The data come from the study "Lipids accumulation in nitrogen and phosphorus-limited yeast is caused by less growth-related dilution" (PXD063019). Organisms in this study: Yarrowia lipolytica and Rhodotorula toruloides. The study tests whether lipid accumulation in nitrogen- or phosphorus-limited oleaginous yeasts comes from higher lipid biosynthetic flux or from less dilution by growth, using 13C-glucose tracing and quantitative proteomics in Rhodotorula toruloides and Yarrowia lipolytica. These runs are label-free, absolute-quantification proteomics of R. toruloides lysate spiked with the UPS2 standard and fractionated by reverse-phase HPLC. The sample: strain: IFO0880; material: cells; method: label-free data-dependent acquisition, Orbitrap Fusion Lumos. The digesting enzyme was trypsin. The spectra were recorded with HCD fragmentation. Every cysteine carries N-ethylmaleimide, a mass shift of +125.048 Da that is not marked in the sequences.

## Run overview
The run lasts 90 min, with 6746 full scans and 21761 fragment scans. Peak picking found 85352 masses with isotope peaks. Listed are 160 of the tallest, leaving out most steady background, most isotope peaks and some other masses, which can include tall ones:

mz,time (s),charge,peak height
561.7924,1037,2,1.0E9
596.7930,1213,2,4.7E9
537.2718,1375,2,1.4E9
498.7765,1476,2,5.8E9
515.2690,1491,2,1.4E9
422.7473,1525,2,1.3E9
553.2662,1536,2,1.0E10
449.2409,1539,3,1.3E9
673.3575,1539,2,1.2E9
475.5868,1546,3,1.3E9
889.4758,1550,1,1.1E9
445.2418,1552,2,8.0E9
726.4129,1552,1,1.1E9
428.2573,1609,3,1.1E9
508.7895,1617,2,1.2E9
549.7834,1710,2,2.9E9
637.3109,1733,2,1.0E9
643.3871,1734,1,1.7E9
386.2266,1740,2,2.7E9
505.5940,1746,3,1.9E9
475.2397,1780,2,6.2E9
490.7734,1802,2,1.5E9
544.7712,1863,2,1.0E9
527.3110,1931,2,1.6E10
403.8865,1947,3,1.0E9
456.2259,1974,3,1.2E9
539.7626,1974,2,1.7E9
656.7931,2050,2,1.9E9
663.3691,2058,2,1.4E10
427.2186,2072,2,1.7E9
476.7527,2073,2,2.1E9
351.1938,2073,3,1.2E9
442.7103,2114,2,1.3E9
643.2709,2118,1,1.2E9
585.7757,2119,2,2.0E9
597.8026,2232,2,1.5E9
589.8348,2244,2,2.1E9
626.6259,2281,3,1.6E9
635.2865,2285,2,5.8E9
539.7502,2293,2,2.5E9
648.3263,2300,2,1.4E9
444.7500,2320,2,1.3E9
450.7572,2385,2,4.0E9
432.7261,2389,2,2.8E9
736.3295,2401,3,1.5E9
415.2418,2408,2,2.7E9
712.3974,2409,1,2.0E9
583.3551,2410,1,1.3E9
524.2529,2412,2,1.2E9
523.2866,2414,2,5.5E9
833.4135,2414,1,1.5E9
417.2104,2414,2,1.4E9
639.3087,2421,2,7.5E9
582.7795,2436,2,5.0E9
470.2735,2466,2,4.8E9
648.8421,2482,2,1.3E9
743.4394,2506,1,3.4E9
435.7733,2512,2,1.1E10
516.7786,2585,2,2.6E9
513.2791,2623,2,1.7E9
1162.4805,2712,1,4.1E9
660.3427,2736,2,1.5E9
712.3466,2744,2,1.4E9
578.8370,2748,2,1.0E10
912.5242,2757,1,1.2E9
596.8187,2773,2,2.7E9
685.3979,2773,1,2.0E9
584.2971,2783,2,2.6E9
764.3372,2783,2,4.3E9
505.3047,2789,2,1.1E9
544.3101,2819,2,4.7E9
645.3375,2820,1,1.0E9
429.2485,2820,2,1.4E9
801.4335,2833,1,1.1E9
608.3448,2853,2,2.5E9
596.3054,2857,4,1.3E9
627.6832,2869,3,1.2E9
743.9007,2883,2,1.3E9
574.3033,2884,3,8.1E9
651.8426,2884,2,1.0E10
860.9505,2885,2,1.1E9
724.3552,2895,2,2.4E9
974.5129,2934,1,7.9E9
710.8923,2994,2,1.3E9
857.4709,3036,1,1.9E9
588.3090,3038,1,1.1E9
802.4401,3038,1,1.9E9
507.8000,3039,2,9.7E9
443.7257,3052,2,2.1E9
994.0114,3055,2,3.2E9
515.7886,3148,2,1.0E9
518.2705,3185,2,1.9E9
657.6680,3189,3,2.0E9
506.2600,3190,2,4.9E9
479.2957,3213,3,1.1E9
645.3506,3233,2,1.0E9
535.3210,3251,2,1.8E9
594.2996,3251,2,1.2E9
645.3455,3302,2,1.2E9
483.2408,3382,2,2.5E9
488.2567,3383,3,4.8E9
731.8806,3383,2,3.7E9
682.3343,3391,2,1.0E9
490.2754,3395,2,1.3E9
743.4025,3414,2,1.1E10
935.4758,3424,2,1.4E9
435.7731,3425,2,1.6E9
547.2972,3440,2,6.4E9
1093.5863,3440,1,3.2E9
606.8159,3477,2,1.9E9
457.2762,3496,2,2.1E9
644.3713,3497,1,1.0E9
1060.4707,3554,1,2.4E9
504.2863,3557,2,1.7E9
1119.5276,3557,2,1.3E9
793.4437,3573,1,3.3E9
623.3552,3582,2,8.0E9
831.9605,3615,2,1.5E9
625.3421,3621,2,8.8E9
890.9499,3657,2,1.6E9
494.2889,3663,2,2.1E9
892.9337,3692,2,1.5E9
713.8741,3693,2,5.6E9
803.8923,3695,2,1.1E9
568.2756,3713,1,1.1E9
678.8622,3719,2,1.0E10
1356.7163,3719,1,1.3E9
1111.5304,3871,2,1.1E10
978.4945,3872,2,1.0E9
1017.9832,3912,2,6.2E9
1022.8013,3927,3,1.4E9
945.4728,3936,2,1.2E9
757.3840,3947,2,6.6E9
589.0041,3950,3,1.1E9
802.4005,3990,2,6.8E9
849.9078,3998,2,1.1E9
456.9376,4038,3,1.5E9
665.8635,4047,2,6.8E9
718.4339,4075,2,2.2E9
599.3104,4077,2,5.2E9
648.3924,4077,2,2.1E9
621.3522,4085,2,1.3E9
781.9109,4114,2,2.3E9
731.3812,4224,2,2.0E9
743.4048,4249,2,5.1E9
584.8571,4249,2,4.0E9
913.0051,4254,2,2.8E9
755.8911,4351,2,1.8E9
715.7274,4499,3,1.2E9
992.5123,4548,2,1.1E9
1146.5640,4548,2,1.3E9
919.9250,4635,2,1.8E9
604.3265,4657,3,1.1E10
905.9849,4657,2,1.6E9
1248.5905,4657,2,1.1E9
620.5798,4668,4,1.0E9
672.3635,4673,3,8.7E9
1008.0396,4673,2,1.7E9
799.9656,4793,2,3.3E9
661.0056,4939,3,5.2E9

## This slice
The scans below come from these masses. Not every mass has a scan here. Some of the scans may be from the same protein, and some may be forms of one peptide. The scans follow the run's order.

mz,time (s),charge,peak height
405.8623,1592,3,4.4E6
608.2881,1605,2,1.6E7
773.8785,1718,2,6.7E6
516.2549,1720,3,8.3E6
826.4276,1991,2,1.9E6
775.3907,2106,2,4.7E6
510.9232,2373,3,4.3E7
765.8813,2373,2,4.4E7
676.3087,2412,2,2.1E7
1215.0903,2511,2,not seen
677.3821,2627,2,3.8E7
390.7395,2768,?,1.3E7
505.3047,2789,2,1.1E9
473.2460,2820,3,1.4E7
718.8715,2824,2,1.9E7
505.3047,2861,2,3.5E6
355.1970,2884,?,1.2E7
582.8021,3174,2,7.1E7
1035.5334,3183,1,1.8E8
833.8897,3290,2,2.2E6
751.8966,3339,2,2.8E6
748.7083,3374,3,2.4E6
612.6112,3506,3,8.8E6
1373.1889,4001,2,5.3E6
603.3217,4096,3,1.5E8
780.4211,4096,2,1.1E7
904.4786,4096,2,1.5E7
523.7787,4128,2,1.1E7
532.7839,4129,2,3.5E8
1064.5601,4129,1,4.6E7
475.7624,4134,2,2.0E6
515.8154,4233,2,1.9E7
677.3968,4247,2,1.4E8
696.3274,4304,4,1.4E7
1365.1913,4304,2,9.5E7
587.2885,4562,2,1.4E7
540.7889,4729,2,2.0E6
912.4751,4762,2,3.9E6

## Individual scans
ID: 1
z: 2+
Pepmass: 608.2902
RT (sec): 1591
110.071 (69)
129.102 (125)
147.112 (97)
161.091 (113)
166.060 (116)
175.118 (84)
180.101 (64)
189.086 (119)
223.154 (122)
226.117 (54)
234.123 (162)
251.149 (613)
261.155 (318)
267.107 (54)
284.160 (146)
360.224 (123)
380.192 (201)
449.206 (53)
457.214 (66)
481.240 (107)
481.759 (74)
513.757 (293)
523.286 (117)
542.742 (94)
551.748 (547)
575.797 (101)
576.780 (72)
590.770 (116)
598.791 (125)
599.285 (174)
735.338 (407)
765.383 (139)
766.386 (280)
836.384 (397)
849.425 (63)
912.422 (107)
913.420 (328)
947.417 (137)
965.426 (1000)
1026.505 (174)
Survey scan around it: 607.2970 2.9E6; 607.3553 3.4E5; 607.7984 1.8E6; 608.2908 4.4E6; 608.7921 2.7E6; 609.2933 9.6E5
Peak annotations: 175.118: y1 +R, 735.338: y6, 836.384: y7 +T, 965.426: y8 +E, 551.748: y9^2+ +H, 251.149: b2 +LH, 380.192: b3 +E, 481.240: b4 +T, 947.417: y8-18, 542.742: y9-18^2+, 223.154: a2, 599.285: prec-18^2+, 267.107: internal HE, 110.071: immonium H
Best match: LHETPNFSDR 99%

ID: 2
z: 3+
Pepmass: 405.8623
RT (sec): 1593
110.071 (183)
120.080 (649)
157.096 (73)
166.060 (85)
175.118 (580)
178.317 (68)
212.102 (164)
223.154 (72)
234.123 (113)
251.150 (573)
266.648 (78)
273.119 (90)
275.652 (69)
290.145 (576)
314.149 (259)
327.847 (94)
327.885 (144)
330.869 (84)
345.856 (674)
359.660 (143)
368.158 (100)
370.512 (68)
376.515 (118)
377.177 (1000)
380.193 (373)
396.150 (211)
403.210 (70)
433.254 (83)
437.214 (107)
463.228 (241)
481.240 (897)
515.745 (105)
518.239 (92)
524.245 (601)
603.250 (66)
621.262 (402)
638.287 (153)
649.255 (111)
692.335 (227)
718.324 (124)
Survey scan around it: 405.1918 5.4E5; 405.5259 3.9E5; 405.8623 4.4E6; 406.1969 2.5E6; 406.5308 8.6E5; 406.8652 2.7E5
The same neutral mass as scan 1, at another charge and at about the same time. Recurring here: that scan's b2, b3, b4 and y1.
Peak annotations: 175.118: y1 +R, 290.145: y2 +D, 377.177: y3 +S, 524.245: y4 +F, 638.287: y5 +N, 251.150: b2 +LH, 380.193: b3 +E, 481.240: b4 +T, 692.335: b6 +PN, 273.119: y2-17, 621.262: y5-17, 359.660: y6-17^2+, 463.228: b4-18, 223.154: a2, 212.102: internal PN, 368.158: internal HET, 110.071: immonium H, 120.080: immonium F
Best match: LHETPNFSDR 99%

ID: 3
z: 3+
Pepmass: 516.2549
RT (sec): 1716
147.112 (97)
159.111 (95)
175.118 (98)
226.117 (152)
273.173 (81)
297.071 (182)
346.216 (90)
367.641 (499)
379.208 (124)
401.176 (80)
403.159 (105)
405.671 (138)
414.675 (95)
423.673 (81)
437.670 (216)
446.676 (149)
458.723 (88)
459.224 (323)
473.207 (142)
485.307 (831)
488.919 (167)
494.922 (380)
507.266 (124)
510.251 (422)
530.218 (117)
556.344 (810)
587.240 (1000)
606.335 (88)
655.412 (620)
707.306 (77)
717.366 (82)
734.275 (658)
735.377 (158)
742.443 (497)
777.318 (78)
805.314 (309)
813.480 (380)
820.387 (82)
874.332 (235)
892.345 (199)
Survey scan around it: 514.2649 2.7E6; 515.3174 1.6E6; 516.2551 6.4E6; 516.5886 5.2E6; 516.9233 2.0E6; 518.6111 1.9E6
Peak annotations: 147.112: y1 +K, 485.307: y4 +PQI, 556.344: y5 +A, 655.412: y6 +V, 742.443: y7 +S, 813.480: y8 +A, 401.176: b3 +RED, 530.218: b4 +E, 587.240: b5 +G, 734.275: b6 +M[Oxidation], 367.641: b6^2+, 805.314: b7 +A, 403.159: b7^2+, 892.345: b8 +S, 446.676: b8^2+, 874.332: b8-18, 437.670: b8-18^2+, 777.318: a7, 494.922: prec-64^3+, 510.251: prec-18^3+, 226.117: internal PQ
Best match: REDEGM[Oxidation]ASVAPQIK 99%

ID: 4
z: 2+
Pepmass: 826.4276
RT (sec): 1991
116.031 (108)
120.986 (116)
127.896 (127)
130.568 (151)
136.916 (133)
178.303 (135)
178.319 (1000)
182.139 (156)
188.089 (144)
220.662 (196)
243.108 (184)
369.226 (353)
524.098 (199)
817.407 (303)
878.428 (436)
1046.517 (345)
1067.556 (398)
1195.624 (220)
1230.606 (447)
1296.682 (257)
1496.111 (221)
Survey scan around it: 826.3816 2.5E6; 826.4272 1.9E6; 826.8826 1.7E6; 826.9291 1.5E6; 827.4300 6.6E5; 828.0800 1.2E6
Peak annotations: 369.226: y3 +PPR, 1067.556: y12, 1195.624: y14 +GA, 1296.682: y15 +T, 243.108: b2 +QN
Best match: QNLTGAGGTGAAGQVPPR 90%

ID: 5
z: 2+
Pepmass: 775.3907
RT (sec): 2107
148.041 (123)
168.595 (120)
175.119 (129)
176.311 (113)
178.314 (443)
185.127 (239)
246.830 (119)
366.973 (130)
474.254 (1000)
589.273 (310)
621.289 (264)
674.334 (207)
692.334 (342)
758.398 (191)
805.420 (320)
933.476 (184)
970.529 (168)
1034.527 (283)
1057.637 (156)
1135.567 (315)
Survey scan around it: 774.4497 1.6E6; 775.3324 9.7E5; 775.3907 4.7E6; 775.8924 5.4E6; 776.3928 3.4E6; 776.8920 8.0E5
Peak annotations: 474.254: y4, 621.289: y5 +M[Oxidation], 692.334: y6 +A, 805.420: y7 +I, 933.476: y8 +Q, 1034.527: y9 +T, 1135.567: y10 +T, 185.127: b2 +IA, 970.529: y9-64, 674.334: y12-18^2+
Best match: IATETTQIAM[Oxidation]PETK 99%

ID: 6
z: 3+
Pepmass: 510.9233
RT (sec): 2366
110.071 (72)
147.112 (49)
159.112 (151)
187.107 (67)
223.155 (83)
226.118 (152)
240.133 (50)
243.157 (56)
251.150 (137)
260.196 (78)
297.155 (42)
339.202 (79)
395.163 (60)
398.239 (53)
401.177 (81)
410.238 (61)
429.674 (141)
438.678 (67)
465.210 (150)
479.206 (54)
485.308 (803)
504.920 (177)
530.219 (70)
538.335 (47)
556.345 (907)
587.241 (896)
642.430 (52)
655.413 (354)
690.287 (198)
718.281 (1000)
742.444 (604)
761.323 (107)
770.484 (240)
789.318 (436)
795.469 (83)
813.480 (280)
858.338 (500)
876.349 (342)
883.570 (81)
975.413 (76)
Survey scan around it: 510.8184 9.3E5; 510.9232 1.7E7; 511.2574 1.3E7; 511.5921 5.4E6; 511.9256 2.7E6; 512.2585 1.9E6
Compared with scan 3, this peptide measures about 15.99 Da lighter. Recurring here: that scan's b4, b5, y1, y4, y5, y6, y7 and y8. Shifted by that mass, divided by the ion's charge: that scan's b6 to 718.281, b7 to 789.318, b7^2+ to 395.163, b8 to 876.349, b8^2+ to 438.678.
Peak annotations: 147.112: y1 +K, 260.196: y2 +I, 485.308: y4 +PQ, 243.157: y4^2+, 556.345: y5 +A, 655.413: y6 +V, 742.444: y7 +S, 813.480: y8 +A, 401.177: b3 +RED, 530.219: b4 +E, 587.241: b5 +G, 718.281: b6 +M, 789.318: b7 +A, 395.163: b7^2+, 876.349: b8 +S, 438.678: b8^2+, 975.413: b9 +V, 795.469: y8-18, 398.239: y8-18^2+, 858.338: b8-18, 429.674: b8-18^2+, 479.206: b9-18^2+, 690.287: a6, 761.323: a7, 504.920: prec-18^3+, 159.112: internal SV-28, 187.107: internal SV, 226.118: internal PQ, 297.155: internal APQ, 339.202: internal PQI, 410.238: internal APQI
Best match: REDEGMASVAPQIK 99%

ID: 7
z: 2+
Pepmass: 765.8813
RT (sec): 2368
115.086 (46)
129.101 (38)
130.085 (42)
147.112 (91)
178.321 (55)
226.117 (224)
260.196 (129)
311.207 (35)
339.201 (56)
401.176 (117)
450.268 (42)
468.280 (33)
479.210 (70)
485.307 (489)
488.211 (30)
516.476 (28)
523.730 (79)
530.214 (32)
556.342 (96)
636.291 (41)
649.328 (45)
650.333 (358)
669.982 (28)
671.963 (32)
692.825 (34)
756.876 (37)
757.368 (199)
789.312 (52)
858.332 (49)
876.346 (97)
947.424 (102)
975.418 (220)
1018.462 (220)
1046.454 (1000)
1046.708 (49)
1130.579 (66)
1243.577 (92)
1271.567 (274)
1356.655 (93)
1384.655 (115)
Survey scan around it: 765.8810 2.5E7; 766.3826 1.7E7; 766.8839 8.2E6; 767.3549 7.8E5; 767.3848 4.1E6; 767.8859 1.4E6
The same neutral mass as scan 6, at another charge and at about the same time. Recurring here: scan 6's b4, b7, b8, b9, y1, y2, y4 and y5.
Peak annotations: 147.112: y1 +K, 260.196: y2 +I, 485.307: y4 +PQ, 556.342: y5 +A, 1130.579: y11, 401.176: b3 +RED, 530.214: b4 +E, 789.312: b7 +GMA, 876.346: b8 +S, 975.418: b9 +V, 488.211: b9^2+, 1046.454: b10 +A, 523.730: b10^2+, 1271.567: b12 +PQ, 636.291: b12^2+, 1384.655: b13 +I, 692.825: b13^2+, 129.101: y1-18, 130.085: y1-17, 468.280: y4-17, 1356.655: y13-18, 858.332: b8-18, 479.210: b9-18^2+, 947.424: a9, 1018.462: a10, 756.876: prec-18^2+, 757.368: prec-17^2+, 226.117: internal PQ, 339.201: internal PQI
Best match: REDEGMASVAPQIK 99%

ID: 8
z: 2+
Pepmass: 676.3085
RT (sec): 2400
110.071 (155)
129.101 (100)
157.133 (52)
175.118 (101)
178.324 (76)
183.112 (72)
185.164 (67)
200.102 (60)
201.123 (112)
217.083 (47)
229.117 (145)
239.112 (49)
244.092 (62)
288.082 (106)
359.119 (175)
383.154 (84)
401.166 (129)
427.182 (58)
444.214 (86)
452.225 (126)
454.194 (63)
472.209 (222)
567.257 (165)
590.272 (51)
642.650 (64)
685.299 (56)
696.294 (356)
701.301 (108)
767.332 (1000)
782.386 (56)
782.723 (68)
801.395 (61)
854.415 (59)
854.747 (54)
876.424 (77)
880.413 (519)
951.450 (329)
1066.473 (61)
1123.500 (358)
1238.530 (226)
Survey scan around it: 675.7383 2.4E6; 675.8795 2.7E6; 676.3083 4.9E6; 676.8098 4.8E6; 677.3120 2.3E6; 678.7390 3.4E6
Peak annotations: 175.118: y1 +R, 452.225: y3 +NY, 567.257: y4 +D, 696.294: y5 +E, 767.332: y6 +A, 880.413: y7 +L, 951.450: y8 +A, 1066.473: y9 +D, 1123.500: y10 +G, 1238.530: y11 +D, 229.117: b2 +LD, 401.166: b4 +GD, 472.209: b5 +A, 383.154: b4-18, 454.194: b5-18, 201.123: a2, 244.092: internal GDA, 288.082: internal DGD, 359.119: internal EDN
Best match: LDGDALAEDNYR 99%

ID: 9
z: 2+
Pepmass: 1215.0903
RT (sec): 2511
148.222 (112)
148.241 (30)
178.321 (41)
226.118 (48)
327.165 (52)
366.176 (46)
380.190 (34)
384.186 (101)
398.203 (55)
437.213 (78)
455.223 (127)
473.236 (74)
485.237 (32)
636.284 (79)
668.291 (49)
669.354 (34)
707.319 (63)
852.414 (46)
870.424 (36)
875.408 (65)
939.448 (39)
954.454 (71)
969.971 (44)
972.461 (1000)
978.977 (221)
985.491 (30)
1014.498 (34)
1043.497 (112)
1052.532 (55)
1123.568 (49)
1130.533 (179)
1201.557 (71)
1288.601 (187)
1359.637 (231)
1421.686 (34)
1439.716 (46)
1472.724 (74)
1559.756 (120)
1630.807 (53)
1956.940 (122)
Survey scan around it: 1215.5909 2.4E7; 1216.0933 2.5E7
Peak annotations: 636.284: y6, 707.319: y7 +A, 875.408: y9 +PA, 972.461: y10 +P, 1043.497: y11 +A, 1130.533: y12 +S, 1201.557: y13 +A, 1288.601: y14 +S, 1359.637: y15 +A, 1472.724: y16 +I, 1559.756: y17 +S, 1630.807: y18 +A, 1956.940: y21 +PQT, 978.977: y21^2+, 1014.498: y22^2+ +A, 473.236: b6, 870.424: b10, 954.454: y10-18, 969.971: y21-18^2+, 384.186: b5-18, 455.223: b6-18, 852.414: b10-18, 939.448: b11-18, 1052.532: b12-18, 1123.568: b13-18, 1439.716: b17-18, 226.118: internal PQ, 327.165: internal PQT, 398.203: internal TAPQ, 485.237: internal PQTAS
Best match: SAAATAPQTASIASASAPPAASEDASK 99%

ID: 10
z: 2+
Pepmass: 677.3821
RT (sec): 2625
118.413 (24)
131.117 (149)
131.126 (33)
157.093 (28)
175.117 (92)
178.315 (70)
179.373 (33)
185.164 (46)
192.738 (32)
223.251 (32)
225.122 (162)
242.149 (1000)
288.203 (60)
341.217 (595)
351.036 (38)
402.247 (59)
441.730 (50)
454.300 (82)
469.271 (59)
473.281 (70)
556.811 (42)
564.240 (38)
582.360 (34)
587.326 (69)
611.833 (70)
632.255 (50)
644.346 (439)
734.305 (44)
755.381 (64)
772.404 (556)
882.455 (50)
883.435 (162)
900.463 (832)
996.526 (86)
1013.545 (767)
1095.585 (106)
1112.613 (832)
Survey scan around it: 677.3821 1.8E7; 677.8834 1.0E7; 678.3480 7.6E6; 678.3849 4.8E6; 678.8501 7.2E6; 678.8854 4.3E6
Peak annotations: 175.117: y1 +R, 288.203: y2 +L, 402.247: y3 +N, 473.281: y4 +A, 587.326: y5 +N, 644.346: y6 +G, 772.404: y7 +Q, 900.463: y8 +Q, 1013.545: y9 +L, 1112.613: y10 +V, 556.811: y10^2+, 242.149: b2 +LQ, 341.217: b3 +V, 454.300: b4 +L, 582.360: b5 +Q, 755.381: y7-17, 883.435: y8-17, 996.526: y9-17, 1095.585: y10-17, 225.122: b2-17
Best match: LQVLQQGNANLR 99%

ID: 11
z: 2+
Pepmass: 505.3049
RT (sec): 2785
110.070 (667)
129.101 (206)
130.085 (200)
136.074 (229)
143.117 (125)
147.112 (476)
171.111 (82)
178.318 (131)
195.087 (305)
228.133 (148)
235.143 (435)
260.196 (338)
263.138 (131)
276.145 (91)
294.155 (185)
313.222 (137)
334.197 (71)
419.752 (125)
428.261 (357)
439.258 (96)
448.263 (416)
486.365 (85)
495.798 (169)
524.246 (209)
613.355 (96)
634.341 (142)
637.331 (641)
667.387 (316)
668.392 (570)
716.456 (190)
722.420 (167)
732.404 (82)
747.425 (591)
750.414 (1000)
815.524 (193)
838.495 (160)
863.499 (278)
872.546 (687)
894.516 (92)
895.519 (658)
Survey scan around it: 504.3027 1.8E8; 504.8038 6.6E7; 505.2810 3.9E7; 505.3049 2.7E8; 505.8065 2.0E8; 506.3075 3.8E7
Peak annotations: 147.112: y1 +K, 260.196: y2 +I, 486.365: y4 +LL, 716.456: y6 +TE, 815.524: y7 +V, 872.546: y8 +G, 195.087: b2 +HG, 294.155: b3 +V, 524.246: b5 +TE, 637.331: b6 +L, 750.414: b7 +L, 863.499: b8 +I, 129.101: y1-18, 130.085: y1-17, 428.261: y8-17^2+, 276.145: b3-18, 732.404: b7-18, 722.420: a7, 110.070: immonium H
Best match: HGVTELLIK 99%

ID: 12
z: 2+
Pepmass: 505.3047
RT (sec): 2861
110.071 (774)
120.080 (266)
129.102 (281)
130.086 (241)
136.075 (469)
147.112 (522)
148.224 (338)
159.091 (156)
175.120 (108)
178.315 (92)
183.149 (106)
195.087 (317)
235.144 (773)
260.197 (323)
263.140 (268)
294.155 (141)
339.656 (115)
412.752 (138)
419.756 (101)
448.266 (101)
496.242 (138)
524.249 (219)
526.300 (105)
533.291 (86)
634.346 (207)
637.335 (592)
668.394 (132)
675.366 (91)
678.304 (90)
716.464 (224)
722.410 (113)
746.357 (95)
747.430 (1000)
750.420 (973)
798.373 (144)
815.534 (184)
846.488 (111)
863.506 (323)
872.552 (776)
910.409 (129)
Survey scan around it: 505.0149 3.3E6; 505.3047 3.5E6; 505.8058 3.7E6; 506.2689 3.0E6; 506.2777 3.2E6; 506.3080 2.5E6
Same precursor as scan 11. Shared peaks include scan 11's b6, b7, b8, y1, y2, y6, y7 and y8.
Peak annotations: 147.112: y1 +K, 260.197: y2 +I, 716.464: y6, 815.534: y7 +V, 872.552: y8 +G, 195.087: b2 +HG, 294.155: b3 +V, 524.249: b5 +TE, 637.335: b6 +L, 750.420: b7 +L, 863.506: b8 +I, 129.102: y1-18, 130.086: y1-17, 110.071: immonium H
Best match: HGVTELLIK 99%

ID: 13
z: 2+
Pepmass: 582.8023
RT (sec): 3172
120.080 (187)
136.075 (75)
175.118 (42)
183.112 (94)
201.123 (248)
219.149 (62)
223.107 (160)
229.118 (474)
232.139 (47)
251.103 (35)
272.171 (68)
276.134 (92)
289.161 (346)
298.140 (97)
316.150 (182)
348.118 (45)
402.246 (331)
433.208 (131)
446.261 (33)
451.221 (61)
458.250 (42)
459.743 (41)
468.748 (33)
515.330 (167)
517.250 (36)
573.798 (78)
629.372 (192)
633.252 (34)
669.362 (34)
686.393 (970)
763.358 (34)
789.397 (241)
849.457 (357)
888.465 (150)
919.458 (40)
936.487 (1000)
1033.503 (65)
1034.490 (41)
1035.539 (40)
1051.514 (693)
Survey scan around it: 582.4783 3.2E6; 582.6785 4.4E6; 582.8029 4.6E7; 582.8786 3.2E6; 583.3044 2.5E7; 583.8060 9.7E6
Peak annotations: 175.118: y1 +R, 232.139: y2 +G, 289.161: y3 +G, 402.246: y4 +L, 515.330: y5 +L, 629.372: y6 +N, 686.393: y7 +G, 849.457: y8 +Y, 936.487: y9 +S, 468.748: y9^2+, 1051.514: y10 +D, 229.118: b2 +ID, 316.150: b3 +S, 763.358: b7, 669.362: y7-17, 919.458: y9-17, 459.743: y9-18^2+, 1033.503: y10-18, 1034.490: y10-17, 298.140: b3-18, 633.252: b6-17, 201.123: a2, 573.798: prec-18^2+, 223.107: internal SY-28, 251.103: internal SY, 136.075: immonium Y
Best match: IDSYGNLLGGR 99%
Probably co-isolated: GAFVDEVGLEK/2 at m/z 582.30, with 276.134: b3, 446.261: y4, 789.397: y7, 888.465: y8, 1035.539: y9

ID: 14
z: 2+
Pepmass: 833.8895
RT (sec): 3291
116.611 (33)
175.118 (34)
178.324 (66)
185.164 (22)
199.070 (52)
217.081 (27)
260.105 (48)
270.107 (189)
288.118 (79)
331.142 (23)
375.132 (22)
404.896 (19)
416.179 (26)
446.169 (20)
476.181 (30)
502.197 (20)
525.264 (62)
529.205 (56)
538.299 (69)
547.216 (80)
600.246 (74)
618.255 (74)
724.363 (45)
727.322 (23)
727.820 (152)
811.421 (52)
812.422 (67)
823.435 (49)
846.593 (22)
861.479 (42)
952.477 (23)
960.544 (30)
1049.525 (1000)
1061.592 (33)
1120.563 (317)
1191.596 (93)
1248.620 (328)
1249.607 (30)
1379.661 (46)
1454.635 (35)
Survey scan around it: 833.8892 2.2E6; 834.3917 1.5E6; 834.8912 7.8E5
Peak annotations: 175.118: y1 +R, 538.299: y4 +TVY, 724.363: y6 +AD, 823.435: y7 +V, 952.477: y8 +E, 1049.525: y9 +P, 525.264: y9^2+, 1120.563: y10 +A, 1191.596: y11 +A, 1248.620: y12 +G, 1379.661: y13 +M, 217.081: b2 +DT, 288.118: b3 +A, 476.181: b5 +MG, 547.216: b6 +A, 618.255: b7 +A, 199.070: b2-18, 270.107: b3-18, 529.205: b6-18, 600.246: b7-18, 260.105: internal AMG, 331.142: internal AMGA
Best match: DTAMGAAPEVADTVYR 99%

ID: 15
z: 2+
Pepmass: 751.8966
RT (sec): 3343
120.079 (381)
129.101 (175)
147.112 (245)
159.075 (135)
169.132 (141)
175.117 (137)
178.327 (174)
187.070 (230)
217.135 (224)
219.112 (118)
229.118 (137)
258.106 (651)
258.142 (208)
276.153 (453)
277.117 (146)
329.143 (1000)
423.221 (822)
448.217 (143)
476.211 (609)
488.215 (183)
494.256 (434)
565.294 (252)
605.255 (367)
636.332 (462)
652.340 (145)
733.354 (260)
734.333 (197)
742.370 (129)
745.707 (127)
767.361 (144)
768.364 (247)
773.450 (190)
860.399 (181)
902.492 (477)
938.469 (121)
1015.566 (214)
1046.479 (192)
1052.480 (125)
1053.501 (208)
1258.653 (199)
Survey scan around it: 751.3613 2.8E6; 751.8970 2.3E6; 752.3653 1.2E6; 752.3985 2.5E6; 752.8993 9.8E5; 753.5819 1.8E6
Peak annotations: 147.112: y1 +K, 773.450: y8, 902.492: y9 +E, 1015.566: y10 +I, 1258.653: y12 +DQ, 488.215: b4, 129.101: y1-18, 217.135: a2
Best match: IMDQIEGGSLVVNK 90%

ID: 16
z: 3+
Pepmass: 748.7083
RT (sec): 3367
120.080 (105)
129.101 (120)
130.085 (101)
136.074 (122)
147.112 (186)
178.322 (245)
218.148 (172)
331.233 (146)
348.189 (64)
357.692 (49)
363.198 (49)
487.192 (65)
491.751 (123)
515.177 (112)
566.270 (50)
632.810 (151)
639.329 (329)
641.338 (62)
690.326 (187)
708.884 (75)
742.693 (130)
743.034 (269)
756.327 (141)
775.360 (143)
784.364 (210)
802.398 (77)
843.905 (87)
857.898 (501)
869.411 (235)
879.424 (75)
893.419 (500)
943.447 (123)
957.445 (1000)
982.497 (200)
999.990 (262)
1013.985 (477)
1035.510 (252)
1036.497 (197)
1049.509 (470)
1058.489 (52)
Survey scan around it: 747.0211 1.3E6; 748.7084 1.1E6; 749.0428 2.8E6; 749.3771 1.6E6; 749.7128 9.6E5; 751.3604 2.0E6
Peak annotations: 147.112: y1 +K, 218.148: y2 +A, 331.233: y3 +L, 802.398: y14^2+, 639.329: y16^3+ +RR, 641.338: b5, 632.810: b10^2+, 690.326: b11^2+ +D, 784.364: b13^2+ +ST, 857.898: b14^2+ +F, 893.419: b15^2+ +A, 957.445: b16^2+ +Q, 1013.985: b17^2+ +L, 1049.509: b18^2+ +A, 129.101: y1-18, 130.085: y1-17, 775.360: b13-18^2+, 742.693: prec-18^3+, 743.034: prec-17^3+, 120.080: immonium F
Best match: NVDRRPPWQDDSTFAQLAK 99%

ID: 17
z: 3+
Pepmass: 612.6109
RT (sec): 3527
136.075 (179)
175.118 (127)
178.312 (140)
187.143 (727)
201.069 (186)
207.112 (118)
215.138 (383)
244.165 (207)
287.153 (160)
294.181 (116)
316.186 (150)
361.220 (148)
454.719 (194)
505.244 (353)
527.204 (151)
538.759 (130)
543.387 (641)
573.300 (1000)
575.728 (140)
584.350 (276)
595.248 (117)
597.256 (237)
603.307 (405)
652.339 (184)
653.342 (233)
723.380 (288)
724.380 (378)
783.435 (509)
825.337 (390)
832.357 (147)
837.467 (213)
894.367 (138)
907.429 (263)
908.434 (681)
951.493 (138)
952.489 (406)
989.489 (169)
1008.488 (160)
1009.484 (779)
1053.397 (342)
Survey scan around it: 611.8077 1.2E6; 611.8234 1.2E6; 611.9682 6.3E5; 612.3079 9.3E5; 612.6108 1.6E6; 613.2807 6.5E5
Peak annotations: 175.118: y1 +R, 361.220: y3 +VS, 573.300: y5 +PD, 287.153: y5^2+, 783.435: y7 +PL, 825.337: b7, 1053.397: b8 +C, 527.204: b8^2+, 575.728: b9^2+ +P, 595.248: b5-18
Best match: ERPDDPDCPLPDVSR 90%

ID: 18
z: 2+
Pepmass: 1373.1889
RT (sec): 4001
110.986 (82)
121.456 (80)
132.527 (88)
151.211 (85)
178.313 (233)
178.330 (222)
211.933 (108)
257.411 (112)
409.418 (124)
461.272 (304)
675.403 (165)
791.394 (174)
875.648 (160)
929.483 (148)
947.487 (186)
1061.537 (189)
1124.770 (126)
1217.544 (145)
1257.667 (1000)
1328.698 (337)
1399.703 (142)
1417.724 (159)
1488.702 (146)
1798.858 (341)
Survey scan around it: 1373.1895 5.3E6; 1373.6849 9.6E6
Peak annotations: 461.272: y5, 675.403: y7 +TL, 1061.537: y10 +QEE, 1257.667: y12 +PV, 1328.698: y13 +A, 1798.858: y18, 791.394: b8, 947.487: b10 +GV, 1488.702: b16, 929.483: b10-18
Best match: TGSATM[Oxidation]ILGVGNNNAAPVQEETLGGISK 90%

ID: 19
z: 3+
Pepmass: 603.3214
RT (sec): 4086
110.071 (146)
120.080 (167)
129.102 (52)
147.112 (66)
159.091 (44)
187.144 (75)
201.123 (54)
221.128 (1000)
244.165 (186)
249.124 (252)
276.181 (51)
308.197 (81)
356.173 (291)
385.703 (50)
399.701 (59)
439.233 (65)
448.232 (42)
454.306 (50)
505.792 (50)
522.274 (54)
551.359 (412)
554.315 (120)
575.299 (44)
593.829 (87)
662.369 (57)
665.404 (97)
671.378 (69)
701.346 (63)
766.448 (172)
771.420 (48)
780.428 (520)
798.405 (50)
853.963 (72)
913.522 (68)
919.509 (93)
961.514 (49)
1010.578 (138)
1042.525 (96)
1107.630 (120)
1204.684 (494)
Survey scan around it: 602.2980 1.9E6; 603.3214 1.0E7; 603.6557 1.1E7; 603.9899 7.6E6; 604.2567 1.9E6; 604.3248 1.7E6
Peak annotations: 147.112: y1 +K, 244.165: y2 +P, 454.306: y4 +PL, 551.359: y5 +P, 276.181: y5^2+, 665.404: y6 +N, 766.448: y7 +T, 913.522: y8 +F, 1010.578: y9 +P, 505.792: y9^2+, 1107.630: y10 +P, 554.315: y10^2+, 1204.684: y11 +P, 671.378: y12^2+ +H, 780.428: y14^2+ +FA, 853.963: y15^2+ +F, 249.124: b2 +TF, 701.346: b6, 798.405: b7 +P, 399.701: b7^2+, 448.232: b8^2+ +P, 1042.525: b9 +F, 129.102: y1-18, 593.829: y11-18^2+, 662.369: y12-18^2+, 771.420: y14-18^2+, 439.233: b8-18^2+, 221.128: a2, 308.197: internal PPL, 356.173: internal FAH, 110.071: immonium H, 120.080: immonium F
Best match: TFFAHPPPFTNPPLPK 99%

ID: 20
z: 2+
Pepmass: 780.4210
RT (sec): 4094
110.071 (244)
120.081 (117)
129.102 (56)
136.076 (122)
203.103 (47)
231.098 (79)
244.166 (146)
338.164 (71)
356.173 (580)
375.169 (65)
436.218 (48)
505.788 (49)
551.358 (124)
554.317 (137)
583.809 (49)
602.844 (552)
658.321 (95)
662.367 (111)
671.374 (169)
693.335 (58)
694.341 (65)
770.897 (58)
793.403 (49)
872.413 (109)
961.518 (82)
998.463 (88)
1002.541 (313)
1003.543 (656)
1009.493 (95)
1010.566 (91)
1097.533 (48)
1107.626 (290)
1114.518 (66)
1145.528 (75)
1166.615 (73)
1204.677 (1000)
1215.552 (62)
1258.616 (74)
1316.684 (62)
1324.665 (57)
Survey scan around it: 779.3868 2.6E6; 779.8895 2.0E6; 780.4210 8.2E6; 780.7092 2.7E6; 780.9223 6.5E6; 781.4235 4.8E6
Relative to scan 19, the neutral mass is about 248.11 Da lighter. The two peak together, so the shorter may have broken off the longer in the ion source. Recurring here: scan 19's y2, y5, y9, y9^2+, y10, y10^2+, y11 and y12^2+.
Peak annotations: 244.166: y2 +PK, 551.358: y5 +PPL, 1010.566: y9, 505.788: y9^2+, 1107.626: y10 +P, 554.317: y10^2+, 1204.677: y11 +P, 602.844: y11^2+, 671.374: y12^2+ +H, 356.173: b3 +FAH, 1009.493: b9, 1316.684: b12 +PPL, 129.102: y1-18, 662.367: y12-18^2+, 338.164: b3-18, 110.071: immonium H, 120.081: immonium F
Best match: FAHPPPFTNPPLPK 90%

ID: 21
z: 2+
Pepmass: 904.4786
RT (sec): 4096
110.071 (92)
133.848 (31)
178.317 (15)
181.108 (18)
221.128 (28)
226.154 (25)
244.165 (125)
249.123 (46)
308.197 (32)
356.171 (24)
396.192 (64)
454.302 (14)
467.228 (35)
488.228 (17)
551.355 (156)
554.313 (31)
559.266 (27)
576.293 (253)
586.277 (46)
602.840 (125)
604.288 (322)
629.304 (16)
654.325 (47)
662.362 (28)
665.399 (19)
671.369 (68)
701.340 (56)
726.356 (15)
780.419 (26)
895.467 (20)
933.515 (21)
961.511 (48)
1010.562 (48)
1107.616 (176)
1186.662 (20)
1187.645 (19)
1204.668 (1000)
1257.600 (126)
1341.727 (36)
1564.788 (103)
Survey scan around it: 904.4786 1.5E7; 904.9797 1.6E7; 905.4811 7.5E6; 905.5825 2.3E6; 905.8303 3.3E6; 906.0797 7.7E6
The same neutral mass as scan 19, in a different charge state and at about the same time. Shared peaks include that scan's y5, y6, y9, y10, y10^2+, y11, y12^2+ and y14^2+.
Peak annotations: 244.165: y2 +PK, 454.302: y4 +PL, 551.355: y5 +P, 665.399: y6 +N, 1010.562: y9 +PFT, 1107.616: y10 +P, 554.313: y10^2+, 1204.668: y11 +P, 602.840: y11^2+, 1341.727: y12 +H, 671.369: y12^2+, 780.419: y14^2+ +FA, 249.123: b2 +TF, 396.192: b3 +F, 467.228: b4 +A, 604.288: b5 +H, 701.340: b6 +P, 1257.600: b11, 629.304: b11^2+, 726.356: b13^2+ +PP, 1564.788: b14 +L, 226.154: y2-18, 1186.662: y11-18, 1187.645: y11-17, 662.362: y12-18^2+, 586.277: b5-18, 221.128: a2, 576.293: a5, 895.467: prec-18^2+, 308.197: internal PPL, 356.171: internal FAH, 654.325: internal PPPFTN, 110.071: immonium H
Best match: TFFAHPPPFTNPPLPK 99%

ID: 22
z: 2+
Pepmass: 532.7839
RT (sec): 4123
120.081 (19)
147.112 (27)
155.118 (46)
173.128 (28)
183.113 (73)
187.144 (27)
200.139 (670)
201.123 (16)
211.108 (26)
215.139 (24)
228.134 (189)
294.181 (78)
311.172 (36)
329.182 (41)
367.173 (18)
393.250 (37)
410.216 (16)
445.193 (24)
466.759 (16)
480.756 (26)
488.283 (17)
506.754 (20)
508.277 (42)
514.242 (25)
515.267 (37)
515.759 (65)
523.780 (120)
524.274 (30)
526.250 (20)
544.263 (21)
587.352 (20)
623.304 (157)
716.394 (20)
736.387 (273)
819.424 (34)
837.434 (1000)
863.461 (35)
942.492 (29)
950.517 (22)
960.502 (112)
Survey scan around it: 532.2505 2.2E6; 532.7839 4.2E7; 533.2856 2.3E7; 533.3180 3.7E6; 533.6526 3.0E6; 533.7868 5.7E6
Peak annotations: 147.112: y1 +K, 294.181: y2 +F, 393.250: y3 +V, 508.277: y4 +D, 623.304: y5 +D, 736.387: y6 +I, 837.434: y7 +T, 950.517: y8 +L, 228.134: b2 +NL, 329.182: b3 +T, 819.424: y7-18, 410.216: y7-18^2+, 466.759: y8-18^2+, 211.108: b2-17, 311.172: b3-18, 200.139: a2, 523.780: prec-18^2+, 524.274: prec-17^2+, 187.144: internal LT-28, 215.139: internal LT, 445.193: internal TIDD, 120.081: immonium F
Best match: NLTIDDVFK 99%

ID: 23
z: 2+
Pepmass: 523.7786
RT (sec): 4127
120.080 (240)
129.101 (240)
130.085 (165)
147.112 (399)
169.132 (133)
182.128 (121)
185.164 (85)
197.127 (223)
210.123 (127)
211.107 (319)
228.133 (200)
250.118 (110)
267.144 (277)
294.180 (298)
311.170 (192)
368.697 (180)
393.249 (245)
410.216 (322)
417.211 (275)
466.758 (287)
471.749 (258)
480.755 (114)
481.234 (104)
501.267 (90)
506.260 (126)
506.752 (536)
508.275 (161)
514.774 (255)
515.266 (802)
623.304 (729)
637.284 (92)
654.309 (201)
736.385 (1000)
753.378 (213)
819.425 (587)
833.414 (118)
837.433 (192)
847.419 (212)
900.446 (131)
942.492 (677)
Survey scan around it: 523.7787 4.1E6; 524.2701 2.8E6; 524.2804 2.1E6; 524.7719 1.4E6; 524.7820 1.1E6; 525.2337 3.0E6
Against scan 22, the neutral mass is about 18.01 Da lighter. The peaks in common include that scan's b2, y1, y2, y3, y4, y5 and y6. Shifted by that mass: scan 22's b3 to 311.170, y7 to 819.425.
Peak annotations: 147.112: y1 +K, 294.180: y2 +F, 393.249: y3 +V, 508.275: y4 +D, 623.304: y5 +D, 736.385: y6 +I, 368.697: y6^2+, 819.425: y7 +T[Dehydrated], 410.216: y7^2+, 466.758: y8^2+ +L, 228.133: b2 +NL, 311.170: b3 +T[Dehydrated], 654.309: b6 +IDD, 753.378: b7 +V, 900.446: b8 +F, 129.101: y1-18, 130.085: y1-17, 210.123: b2-18, 211.107: b2-17, 637.284: b6-17, 514.774: prec-18^2+, 515.266: prec-17^2+, 169.132: internal LT[Dehydrated]-28, 197.127: internal LT[Dehydrated], 120.080: immonium F
Best match: NLT[Dehydrated]IDDVFK 90%

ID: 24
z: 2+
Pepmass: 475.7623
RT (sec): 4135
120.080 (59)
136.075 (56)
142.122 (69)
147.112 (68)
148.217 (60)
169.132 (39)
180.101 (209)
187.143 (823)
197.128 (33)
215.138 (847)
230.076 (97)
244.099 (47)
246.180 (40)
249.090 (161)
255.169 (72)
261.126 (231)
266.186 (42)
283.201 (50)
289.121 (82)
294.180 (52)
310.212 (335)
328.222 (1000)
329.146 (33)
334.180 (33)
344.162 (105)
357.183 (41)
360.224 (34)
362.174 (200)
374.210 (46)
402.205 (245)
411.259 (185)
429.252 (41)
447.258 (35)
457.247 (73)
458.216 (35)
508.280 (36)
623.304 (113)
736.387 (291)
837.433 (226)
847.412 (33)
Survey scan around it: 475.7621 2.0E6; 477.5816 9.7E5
Compared with scan 22, this peptide measures about 114.04 Da lighter. The peaks in common include scan 22's y1, y2, y4, y5, y6 and y7. Shifted by that mass: scan 22's b3 to 215.138 (b2 here).
Peak annotations: 147.112: y1 +K, 294.180: y2 +F, 508.280: y4 +DV, 623.304: y5 +D, 736.387: y6 +I, 837.433: y7 +T, 215.138: b2 +LT, 328.222: b3 +I, 197.128: b2-18, 310.212: b3-18, 187.143: a2, 120.080: immonium F
Best match: LTIDDVFK 99%

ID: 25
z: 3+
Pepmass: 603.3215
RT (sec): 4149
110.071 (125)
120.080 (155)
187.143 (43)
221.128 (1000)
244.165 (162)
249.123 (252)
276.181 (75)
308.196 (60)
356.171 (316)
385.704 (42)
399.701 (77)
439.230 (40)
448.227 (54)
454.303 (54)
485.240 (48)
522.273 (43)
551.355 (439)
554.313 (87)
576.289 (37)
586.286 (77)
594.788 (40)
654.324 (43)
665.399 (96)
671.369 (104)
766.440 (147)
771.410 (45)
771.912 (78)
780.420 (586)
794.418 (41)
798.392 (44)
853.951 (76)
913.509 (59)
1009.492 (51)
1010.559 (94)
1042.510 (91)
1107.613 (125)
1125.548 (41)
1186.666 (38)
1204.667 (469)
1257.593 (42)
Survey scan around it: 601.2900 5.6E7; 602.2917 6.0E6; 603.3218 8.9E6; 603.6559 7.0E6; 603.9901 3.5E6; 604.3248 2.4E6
Same neutral mass as scan 21, in a different charge state. The peaks in common include that scan's y5, y6, y9, y10, y10^2+, y11, y12^2+ and y14^2+.
Peak annotations: 244.165: y2 +PK, 454.303: y4 +PL, 551.355: y5 +P, 276.181: y5^2+, 665.399: y6 +N, 766.440: y7 +T, 913.509: y8 +F, 1010.559: y9 +P, 1107.613: y10 +P, 554.313: y10^2+, 1204.667: y11 +P, 671.369: y12^2+ +H, 780.420: y14^2+ +FA, 853.951: y15^2+ +F, 249.123: b2 +TF, 798.392: b7, 399.701: b7^2+, 448.227: b8^2+ +P, 1042.510: b9 +F, 1257.593: b11 +TN, 1186.666: y11-18, 771.410: y14-18^2+, 771.912: y14-17^2+, 586.286: b5-18, 1125.548: b10-18, 221.128: a2, 308.196: internal PPL, 356.171: internal FAH, 439.230: internal PPPF, 654.324: internal PPPFTN, 110.071: immonium H, 120.080: immonium F
Best match: TFFAHPPPFTNPPLPK 99%

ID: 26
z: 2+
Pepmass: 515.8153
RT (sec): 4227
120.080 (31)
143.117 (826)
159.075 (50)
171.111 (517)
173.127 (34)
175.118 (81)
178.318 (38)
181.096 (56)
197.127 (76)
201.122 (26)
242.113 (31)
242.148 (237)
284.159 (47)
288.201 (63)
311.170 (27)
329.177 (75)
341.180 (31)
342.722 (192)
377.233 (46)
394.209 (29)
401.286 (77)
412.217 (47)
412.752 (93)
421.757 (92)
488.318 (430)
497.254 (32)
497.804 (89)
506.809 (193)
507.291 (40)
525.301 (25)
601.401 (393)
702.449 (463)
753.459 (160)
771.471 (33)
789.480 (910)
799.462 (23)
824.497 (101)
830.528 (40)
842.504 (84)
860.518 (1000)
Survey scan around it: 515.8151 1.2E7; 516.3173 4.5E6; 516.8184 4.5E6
Peak annotations: 175.118: y1 +R, 288.201: y2 +L, 401.286: y3 +L, 488.318: y4 +S, 601.401: y5 +L, 702.449: y6 +T, 789.480: y7 +S, 860.518: y8 +A, 171.111: b2 +GL, 242.148: b3 +A, 329.177: b4 +S, 342.722: y6-18^2+, 771.471: y7-18, 842.504: y8-18, 421.757: y8-18^2+, 311.170: b4-18, 412.217: b5-18, 525.301: b6-18, 143.117: a2, 506.809: prec-18^2+, 159.075: internal AS, 173.127: internal LS-28, 201.122: internal LS
Best match: GLASTLSLLR 99%

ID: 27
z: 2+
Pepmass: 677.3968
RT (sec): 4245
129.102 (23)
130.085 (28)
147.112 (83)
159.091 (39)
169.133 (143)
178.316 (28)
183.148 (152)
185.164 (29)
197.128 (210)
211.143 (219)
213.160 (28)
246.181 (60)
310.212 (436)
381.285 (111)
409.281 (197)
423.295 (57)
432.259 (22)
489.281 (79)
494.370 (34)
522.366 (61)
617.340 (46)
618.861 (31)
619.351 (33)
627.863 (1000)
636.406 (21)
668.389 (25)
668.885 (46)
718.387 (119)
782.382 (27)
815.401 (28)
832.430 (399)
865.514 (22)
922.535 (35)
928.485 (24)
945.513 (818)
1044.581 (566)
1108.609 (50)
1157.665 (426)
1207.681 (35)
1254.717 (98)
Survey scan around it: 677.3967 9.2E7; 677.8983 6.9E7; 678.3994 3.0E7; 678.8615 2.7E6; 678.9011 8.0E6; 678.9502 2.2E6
Peak annotations: 147.112: y1 +K, 246.181: y2 +V, 432.259: y3 +W, 489.281: y4 +G, 617.340: y5 +Q, 718.387: y6 +T, 832.430: y7 +N, 945.513: y8 +I, 1044.581: y9 +V, 1157.665: y10 +L, 1254.717: y11 +P, 627.863: y11^2+, 197.128: b2 +VP, 310.212: b3 +L, 409.281: b4 +V, 522.366: b5 +I, 636.406: b6 +N, 865.514: b8 +TQ, 922.535: b9 +G, 1108.609: b10 +W, 1207.681: b11 +V, 129.102: y1-18, 130.085: y1-17, 815.401: y7-17, 928.485: y8-17, 618.861: y11-18^2+, 619.351: y11-17^2+, 169.133: a2, 381.285: a4, 494.370: a5, 668.389: prec-18^2+, 668.885: prec-17^2+, 183.148: internal PL-28, 185.164: internal LV-28, 211.143: internal PL, 213.160: internal LV, 423.295: internal PLVI, 159.091: immonium W
Best match: VPLVINTQGWVK 99%

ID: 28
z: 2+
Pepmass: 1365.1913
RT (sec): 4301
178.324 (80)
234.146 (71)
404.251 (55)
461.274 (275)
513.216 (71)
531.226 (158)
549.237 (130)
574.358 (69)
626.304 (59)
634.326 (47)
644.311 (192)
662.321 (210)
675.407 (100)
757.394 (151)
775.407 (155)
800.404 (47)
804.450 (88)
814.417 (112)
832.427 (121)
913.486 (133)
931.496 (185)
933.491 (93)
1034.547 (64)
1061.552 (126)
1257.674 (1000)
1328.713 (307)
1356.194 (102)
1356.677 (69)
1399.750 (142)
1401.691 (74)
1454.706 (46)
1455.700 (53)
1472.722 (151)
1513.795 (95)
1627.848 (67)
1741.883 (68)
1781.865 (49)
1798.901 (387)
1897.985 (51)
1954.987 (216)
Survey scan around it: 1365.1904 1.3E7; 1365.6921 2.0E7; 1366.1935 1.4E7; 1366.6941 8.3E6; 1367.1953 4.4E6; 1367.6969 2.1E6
Compared with scan 18, this peptide measures about 16.00 Da lighter. Shared peaks include that scan's y5, y7, y10, y12 and y13. Shifted by that mass: that scan's b8 to 775.407, b10 to 931.496, b16 to 1472.722.
Peak annotations: 234.146: y2 +SK, 404.251: y4 +GI, 461.274: y5 +G, 574.358: y6 +L, 675.407: y7 +T, 804.450: y8 +E, 933.491: y9 +E, 1061.552: y10 +Q, 1257.674: y12 +PV, 1328.713: y13 +A, 1399.750: y14 +A, 1513.795: y15 +N, 757.394: y15^2+, 1627.848: y16 +N, 814.417: y16^2+, 1741.883: y17 +N, 1798.901: y18 +G, 1897.985: y19 +V, 1954.987: y20 +G, 1034.547: y21^2+ +L, 549.237: b6, 662.321: b7 +I, 775.407: b8 +L, 832.427: b9 +G, 931.496: b10 +V, 1401.691: b15, 1472.722: b16 +A, 1781.865: y18-17, 531.226: b6-18, 644.311: b7-18, 913.486: b10-18, 1454.706: b16-18, 1455.700: b16-17, 634.326: a7, 1356.194: prec-18^2+, 1356.677: prec-17^2+
Best match: TGSATMILGVGNNNAAPVQEETLGGISK 99%

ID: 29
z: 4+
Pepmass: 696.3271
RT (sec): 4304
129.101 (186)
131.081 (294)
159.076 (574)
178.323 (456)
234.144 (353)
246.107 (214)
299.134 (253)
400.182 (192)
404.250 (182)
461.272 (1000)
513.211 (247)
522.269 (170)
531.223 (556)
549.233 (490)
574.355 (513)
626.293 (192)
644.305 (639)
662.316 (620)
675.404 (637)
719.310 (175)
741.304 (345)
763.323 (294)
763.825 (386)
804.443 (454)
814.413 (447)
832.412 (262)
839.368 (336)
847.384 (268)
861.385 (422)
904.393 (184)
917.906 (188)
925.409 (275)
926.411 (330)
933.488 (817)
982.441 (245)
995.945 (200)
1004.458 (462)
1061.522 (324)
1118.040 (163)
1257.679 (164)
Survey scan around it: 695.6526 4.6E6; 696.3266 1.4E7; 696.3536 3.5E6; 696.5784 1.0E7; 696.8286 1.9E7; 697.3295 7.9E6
Peak annotations: nothing assigned
Best match: no confident match

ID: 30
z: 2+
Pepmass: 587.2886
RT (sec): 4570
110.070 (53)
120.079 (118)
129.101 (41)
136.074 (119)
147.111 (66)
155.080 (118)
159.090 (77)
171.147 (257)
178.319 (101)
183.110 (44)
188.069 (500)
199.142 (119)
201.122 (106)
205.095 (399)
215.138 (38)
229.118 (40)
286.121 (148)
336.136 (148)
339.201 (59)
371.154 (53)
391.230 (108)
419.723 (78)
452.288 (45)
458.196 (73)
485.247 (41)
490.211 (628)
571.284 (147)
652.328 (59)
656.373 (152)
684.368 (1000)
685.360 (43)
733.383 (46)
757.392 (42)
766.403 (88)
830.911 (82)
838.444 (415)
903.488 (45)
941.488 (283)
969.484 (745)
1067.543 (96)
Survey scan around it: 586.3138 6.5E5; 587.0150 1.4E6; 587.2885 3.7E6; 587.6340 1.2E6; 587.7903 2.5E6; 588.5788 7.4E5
Peak annotations: 205.095: y1 +W, 336.136: y2 +M, 490.211: y4 +PG, 458.196: b4, 571.284: b5 +L, 684.368: b6 +L, 838.444: b8 +PG, 419.723: b8^2+, 969.484: b9 +M, 485.247: b9^2+, 656.373: a6, 941.488: a9, 155.080: internal PG, 201.122: internal DL-28, 229.118: internal DL, 286.121: internal PGM, 159.090: immonium W
Best match: GREDLLPGMW 99%

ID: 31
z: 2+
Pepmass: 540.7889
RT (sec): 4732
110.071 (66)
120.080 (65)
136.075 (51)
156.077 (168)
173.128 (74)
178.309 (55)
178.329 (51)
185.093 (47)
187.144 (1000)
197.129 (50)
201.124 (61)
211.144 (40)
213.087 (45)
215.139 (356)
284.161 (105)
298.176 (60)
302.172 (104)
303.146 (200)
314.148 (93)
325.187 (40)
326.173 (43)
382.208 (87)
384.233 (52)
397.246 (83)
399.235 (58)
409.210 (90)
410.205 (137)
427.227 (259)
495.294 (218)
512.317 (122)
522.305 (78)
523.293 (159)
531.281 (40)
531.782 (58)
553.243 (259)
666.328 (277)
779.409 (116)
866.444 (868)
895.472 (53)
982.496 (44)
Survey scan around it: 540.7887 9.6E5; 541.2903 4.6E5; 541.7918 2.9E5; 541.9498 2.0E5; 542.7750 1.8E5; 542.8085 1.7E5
Peak annotations: 156.077: y1 +H, 303.146: y2 +F, 553.243: y4 +SY, 666.328: y5 +I, 779.409: y6 +L, 866.444: y7 +S, 215.139: b2 +TL, 302.172: b3 +S, 197.129: b2-18, 284.161: b3-18, 397.246: b4-18, 187.144: a2, 531.782: prec-18^2+, 173.128: internal LS-28, 201.124: internal LS, 110.071: immonium H, 120.080: immonium F, 136.075: immonium Y
Best match: TLSLISYFH 99%

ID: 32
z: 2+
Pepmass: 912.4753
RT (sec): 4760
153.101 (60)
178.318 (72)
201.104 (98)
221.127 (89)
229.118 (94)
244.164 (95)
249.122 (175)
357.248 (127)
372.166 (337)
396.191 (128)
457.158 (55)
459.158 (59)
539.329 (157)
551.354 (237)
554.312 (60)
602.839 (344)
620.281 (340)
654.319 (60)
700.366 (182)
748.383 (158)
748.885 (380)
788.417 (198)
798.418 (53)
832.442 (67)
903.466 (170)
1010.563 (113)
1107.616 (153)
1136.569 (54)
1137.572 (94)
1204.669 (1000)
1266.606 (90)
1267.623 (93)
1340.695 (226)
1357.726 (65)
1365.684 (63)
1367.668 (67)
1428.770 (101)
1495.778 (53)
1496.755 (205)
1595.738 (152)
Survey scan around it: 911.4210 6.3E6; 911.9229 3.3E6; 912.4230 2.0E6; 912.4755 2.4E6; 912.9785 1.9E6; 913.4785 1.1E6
Peak annotations: 244.164: y2 +PK, 357.248: y3 +L, 551.354: y5 +PP, 1010.563: y9, 1107.616: y10 +P, 554.312: y10^2+, 1204.669: y11 +P, 602.839: y11^2+, 1428.770: y13 +SH, 788.417: y14^2+ +F, 249.122: b2 +TF, 396.191: b3 +F, 620.281: b5 +SH, 221.127: a2, 903.466: prec-18^2+, 372.166: internal FSH, 654.319: internal PPPFTN
Best match: TFFSHPPPFTNPPLPK 99%

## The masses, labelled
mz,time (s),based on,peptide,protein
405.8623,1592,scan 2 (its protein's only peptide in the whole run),LHETPNFSDR,Shikimate dehydrogenase substrate binding N-terminal domain-containing protein (A0A2T0ACD5) (rests on one peptide)
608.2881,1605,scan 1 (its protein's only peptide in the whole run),LHETPNFSDR,Shikimate dehydrogenase substrate binding N-terminal domain-containing protein (A0A2T0ACD5) (rests on one peptide)
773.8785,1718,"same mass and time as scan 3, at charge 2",REDEGM[Oxidation]ASVAPQIK,SART-1 protein (A0A0K3CVB0)
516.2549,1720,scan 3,REDEGM[Oxidation]ASVAPQIK,SART-1 protein (A0A0K3CVB0)
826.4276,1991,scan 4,QNLTGAGGTGAAGQVPPR,Maintenance of telomere capping protein 1 (A0A0K3CFL7)
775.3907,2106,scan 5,IATETTQIAM[Oxidation]PETK,3-hydroxyisobutyryl-CoA hydrolase (A0A0K3CH59)
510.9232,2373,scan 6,REDEGMASVAPQIK,SART-1 protein (A0A0K3CVB0)
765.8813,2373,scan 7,REDEGMASVAPQIK,SART-1 protein (A0A0K3CVB0)
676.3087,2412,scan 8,LDGDALAEDNYR,SART-1 protein (A0A0K3CVB0)
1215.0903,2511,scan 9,SAAATAPQTASIASASAPPAASEDASK,Maintenance of telomere capping protein 1 (A0A0K3CFL7)
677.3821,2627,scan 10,LQVLQQGNANLR,Syntaxin 1B/2/3 (A0A511KC08)
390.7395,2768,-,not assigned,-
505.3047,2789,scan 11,HGVTELLIK,3-hydroxyisobutyryl-CoA hydrolase (A0A0K3CH59)
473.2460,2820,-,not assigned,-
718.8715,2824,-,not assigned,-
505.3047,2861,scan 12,HGVTELLIK,3-hydroxyisobutyryl-CoA hydrolase (A0A0K3CH59)
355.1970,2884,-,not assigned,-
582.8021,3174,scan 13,IDSYGNLLGGR,RHTO0S01e06612g1_1 (A0A061ADZ6)
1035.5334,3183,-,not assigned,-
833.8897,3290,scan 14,DTAMGAAPEVADTVYR,Syntaxin 1B/2/3 (A0A511KC08)
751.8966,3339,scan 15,IMDQIEGGSLVVNK,Maintenance of telomere capping protein 1 (A0A0K3CFL7)
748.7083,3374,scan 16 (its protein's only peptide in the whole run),NVDRRPPWQDDSTFAQLAK,FGENESH: predicted gene_7.313 protein (A0A0K3CHG7) (rests on one peptide)
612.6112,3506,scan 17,ERPDDPDCPLPDVSR,3-hydroxyisobutyryl-CoA hydrolase (A0A0K3CH59)
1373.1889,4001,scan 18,TGSATM[Oxidation]ILGVGNNNAAPVQEETLGGISK,SART-1 protein (A0A0K3CVB0)
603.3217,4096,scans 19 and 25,TFFAHPPPFTNPPLPK,3-hydroxyisobutyryl-CoA hydrolase (A0A0K3CH59)
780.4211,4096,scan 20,FAHPPPFTNPPLPK,3-hydroxyisobutyryl-CoA hydrolase (A0A0K3CH59)
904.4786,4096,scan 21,TFFAHPPPFTNPPLPK,3-hydroxyisobutyryl-CoA hydrolase (A0A0K3CH59)
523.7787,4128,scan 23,NLT[Dehydrated]IDDVFK,3-hydroxyisobutyryl-CoA hydrolase (A0A0K3CH59)
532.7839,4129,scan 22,NLTIDDVFK,3-hydroxyisobutyryl-CoA hydrolase (A0A0K3CH59)
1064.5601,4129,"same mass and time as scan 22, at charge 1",NLTIDDVFK,3-hydroxyisobutyryl-CoA hydrolase (A0A0K3CH59)
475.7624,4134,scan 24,LTIDDVFK,3-hydroxyisobutyryl-CoA hydrolase (A0A0K3CH59)
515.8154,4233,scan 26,GLASTLSLLR,SART-1 protein (A0A0K3CVB0)
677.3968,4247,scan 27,VPLVINTQGWVK,Polynucleotide 5'-hydroxyl-kinase GRC3 (A0A0K3CIY0)
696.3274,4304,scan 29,not assigned,-
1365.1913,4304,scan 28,TGSATMILGVGNNNAAPVQEETLGGISK,SART-1 protein (A0A0K3CVB0)
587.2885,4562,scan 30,GREDLLPGMW,RHTO0S01e06612g1_1 (A0A061ADZ6)
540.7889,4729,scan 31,TLSLISYFH,Polynucleotide 5'-hydroxyl-kinase GRC3 (A0A0K3CIY0)
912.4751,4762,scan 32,TFFSHPPPFTNPPLPK,a variant or close relative of 3-hydroxyisobutyryl-CoA hydrolase (A0A0K3CH59)

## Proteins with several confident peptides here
- Scans 3, 6, 7, 8, 18, 26 and 28: 4 peptides of SART-1 protein (FGENESH: predicted gene_16.133, A0A0K3CVB0). These scans cover residues 41-52, 493-506, 588-597 and 749-776 of its 893 residues.
- Scans 4, 9 and 15: 3 peptides of Maintenance of telomere capping protein 1 (FGENESH: predicted gene_8.230, A0A0K3CFL7). These scans cover residues 134-151, 181-207 and 352-365 of its 572 residues.
- Scans 5, 11, 12, 17, 19, 20, 21, 22, 23, 24, 25 and 32: 8 peptides of 3-hydroxyisobutyryl-CoA hydrolase (FGENESH: predicted gene_7.106, A0A0K3CH59) or of its close relatives.
- Scans 10 and 14: 2 peptides of Syntaxin 1B/2/3 (Rt10032_c02g0951, A0A511KC08). These scans cover residues 344-355 and 856-871 of its 913 residues.
- Scans 13 and 30: 2 peptides of RHTO0S01e06612g1_1 (RHTO0S_01e06612g, A0A061ADZ6). These scans cover residues 143-153 and 581-590 of its 603 residues.
- Scans 27 and 31: 2 peptides of Polynucleotide 5'-hydroxyl-kinase GRC3 (FGENESH: predicted gene_10.322, A0A0K3CIY0). These scans cover residues 517-528 and 606-614 of its 800 residues.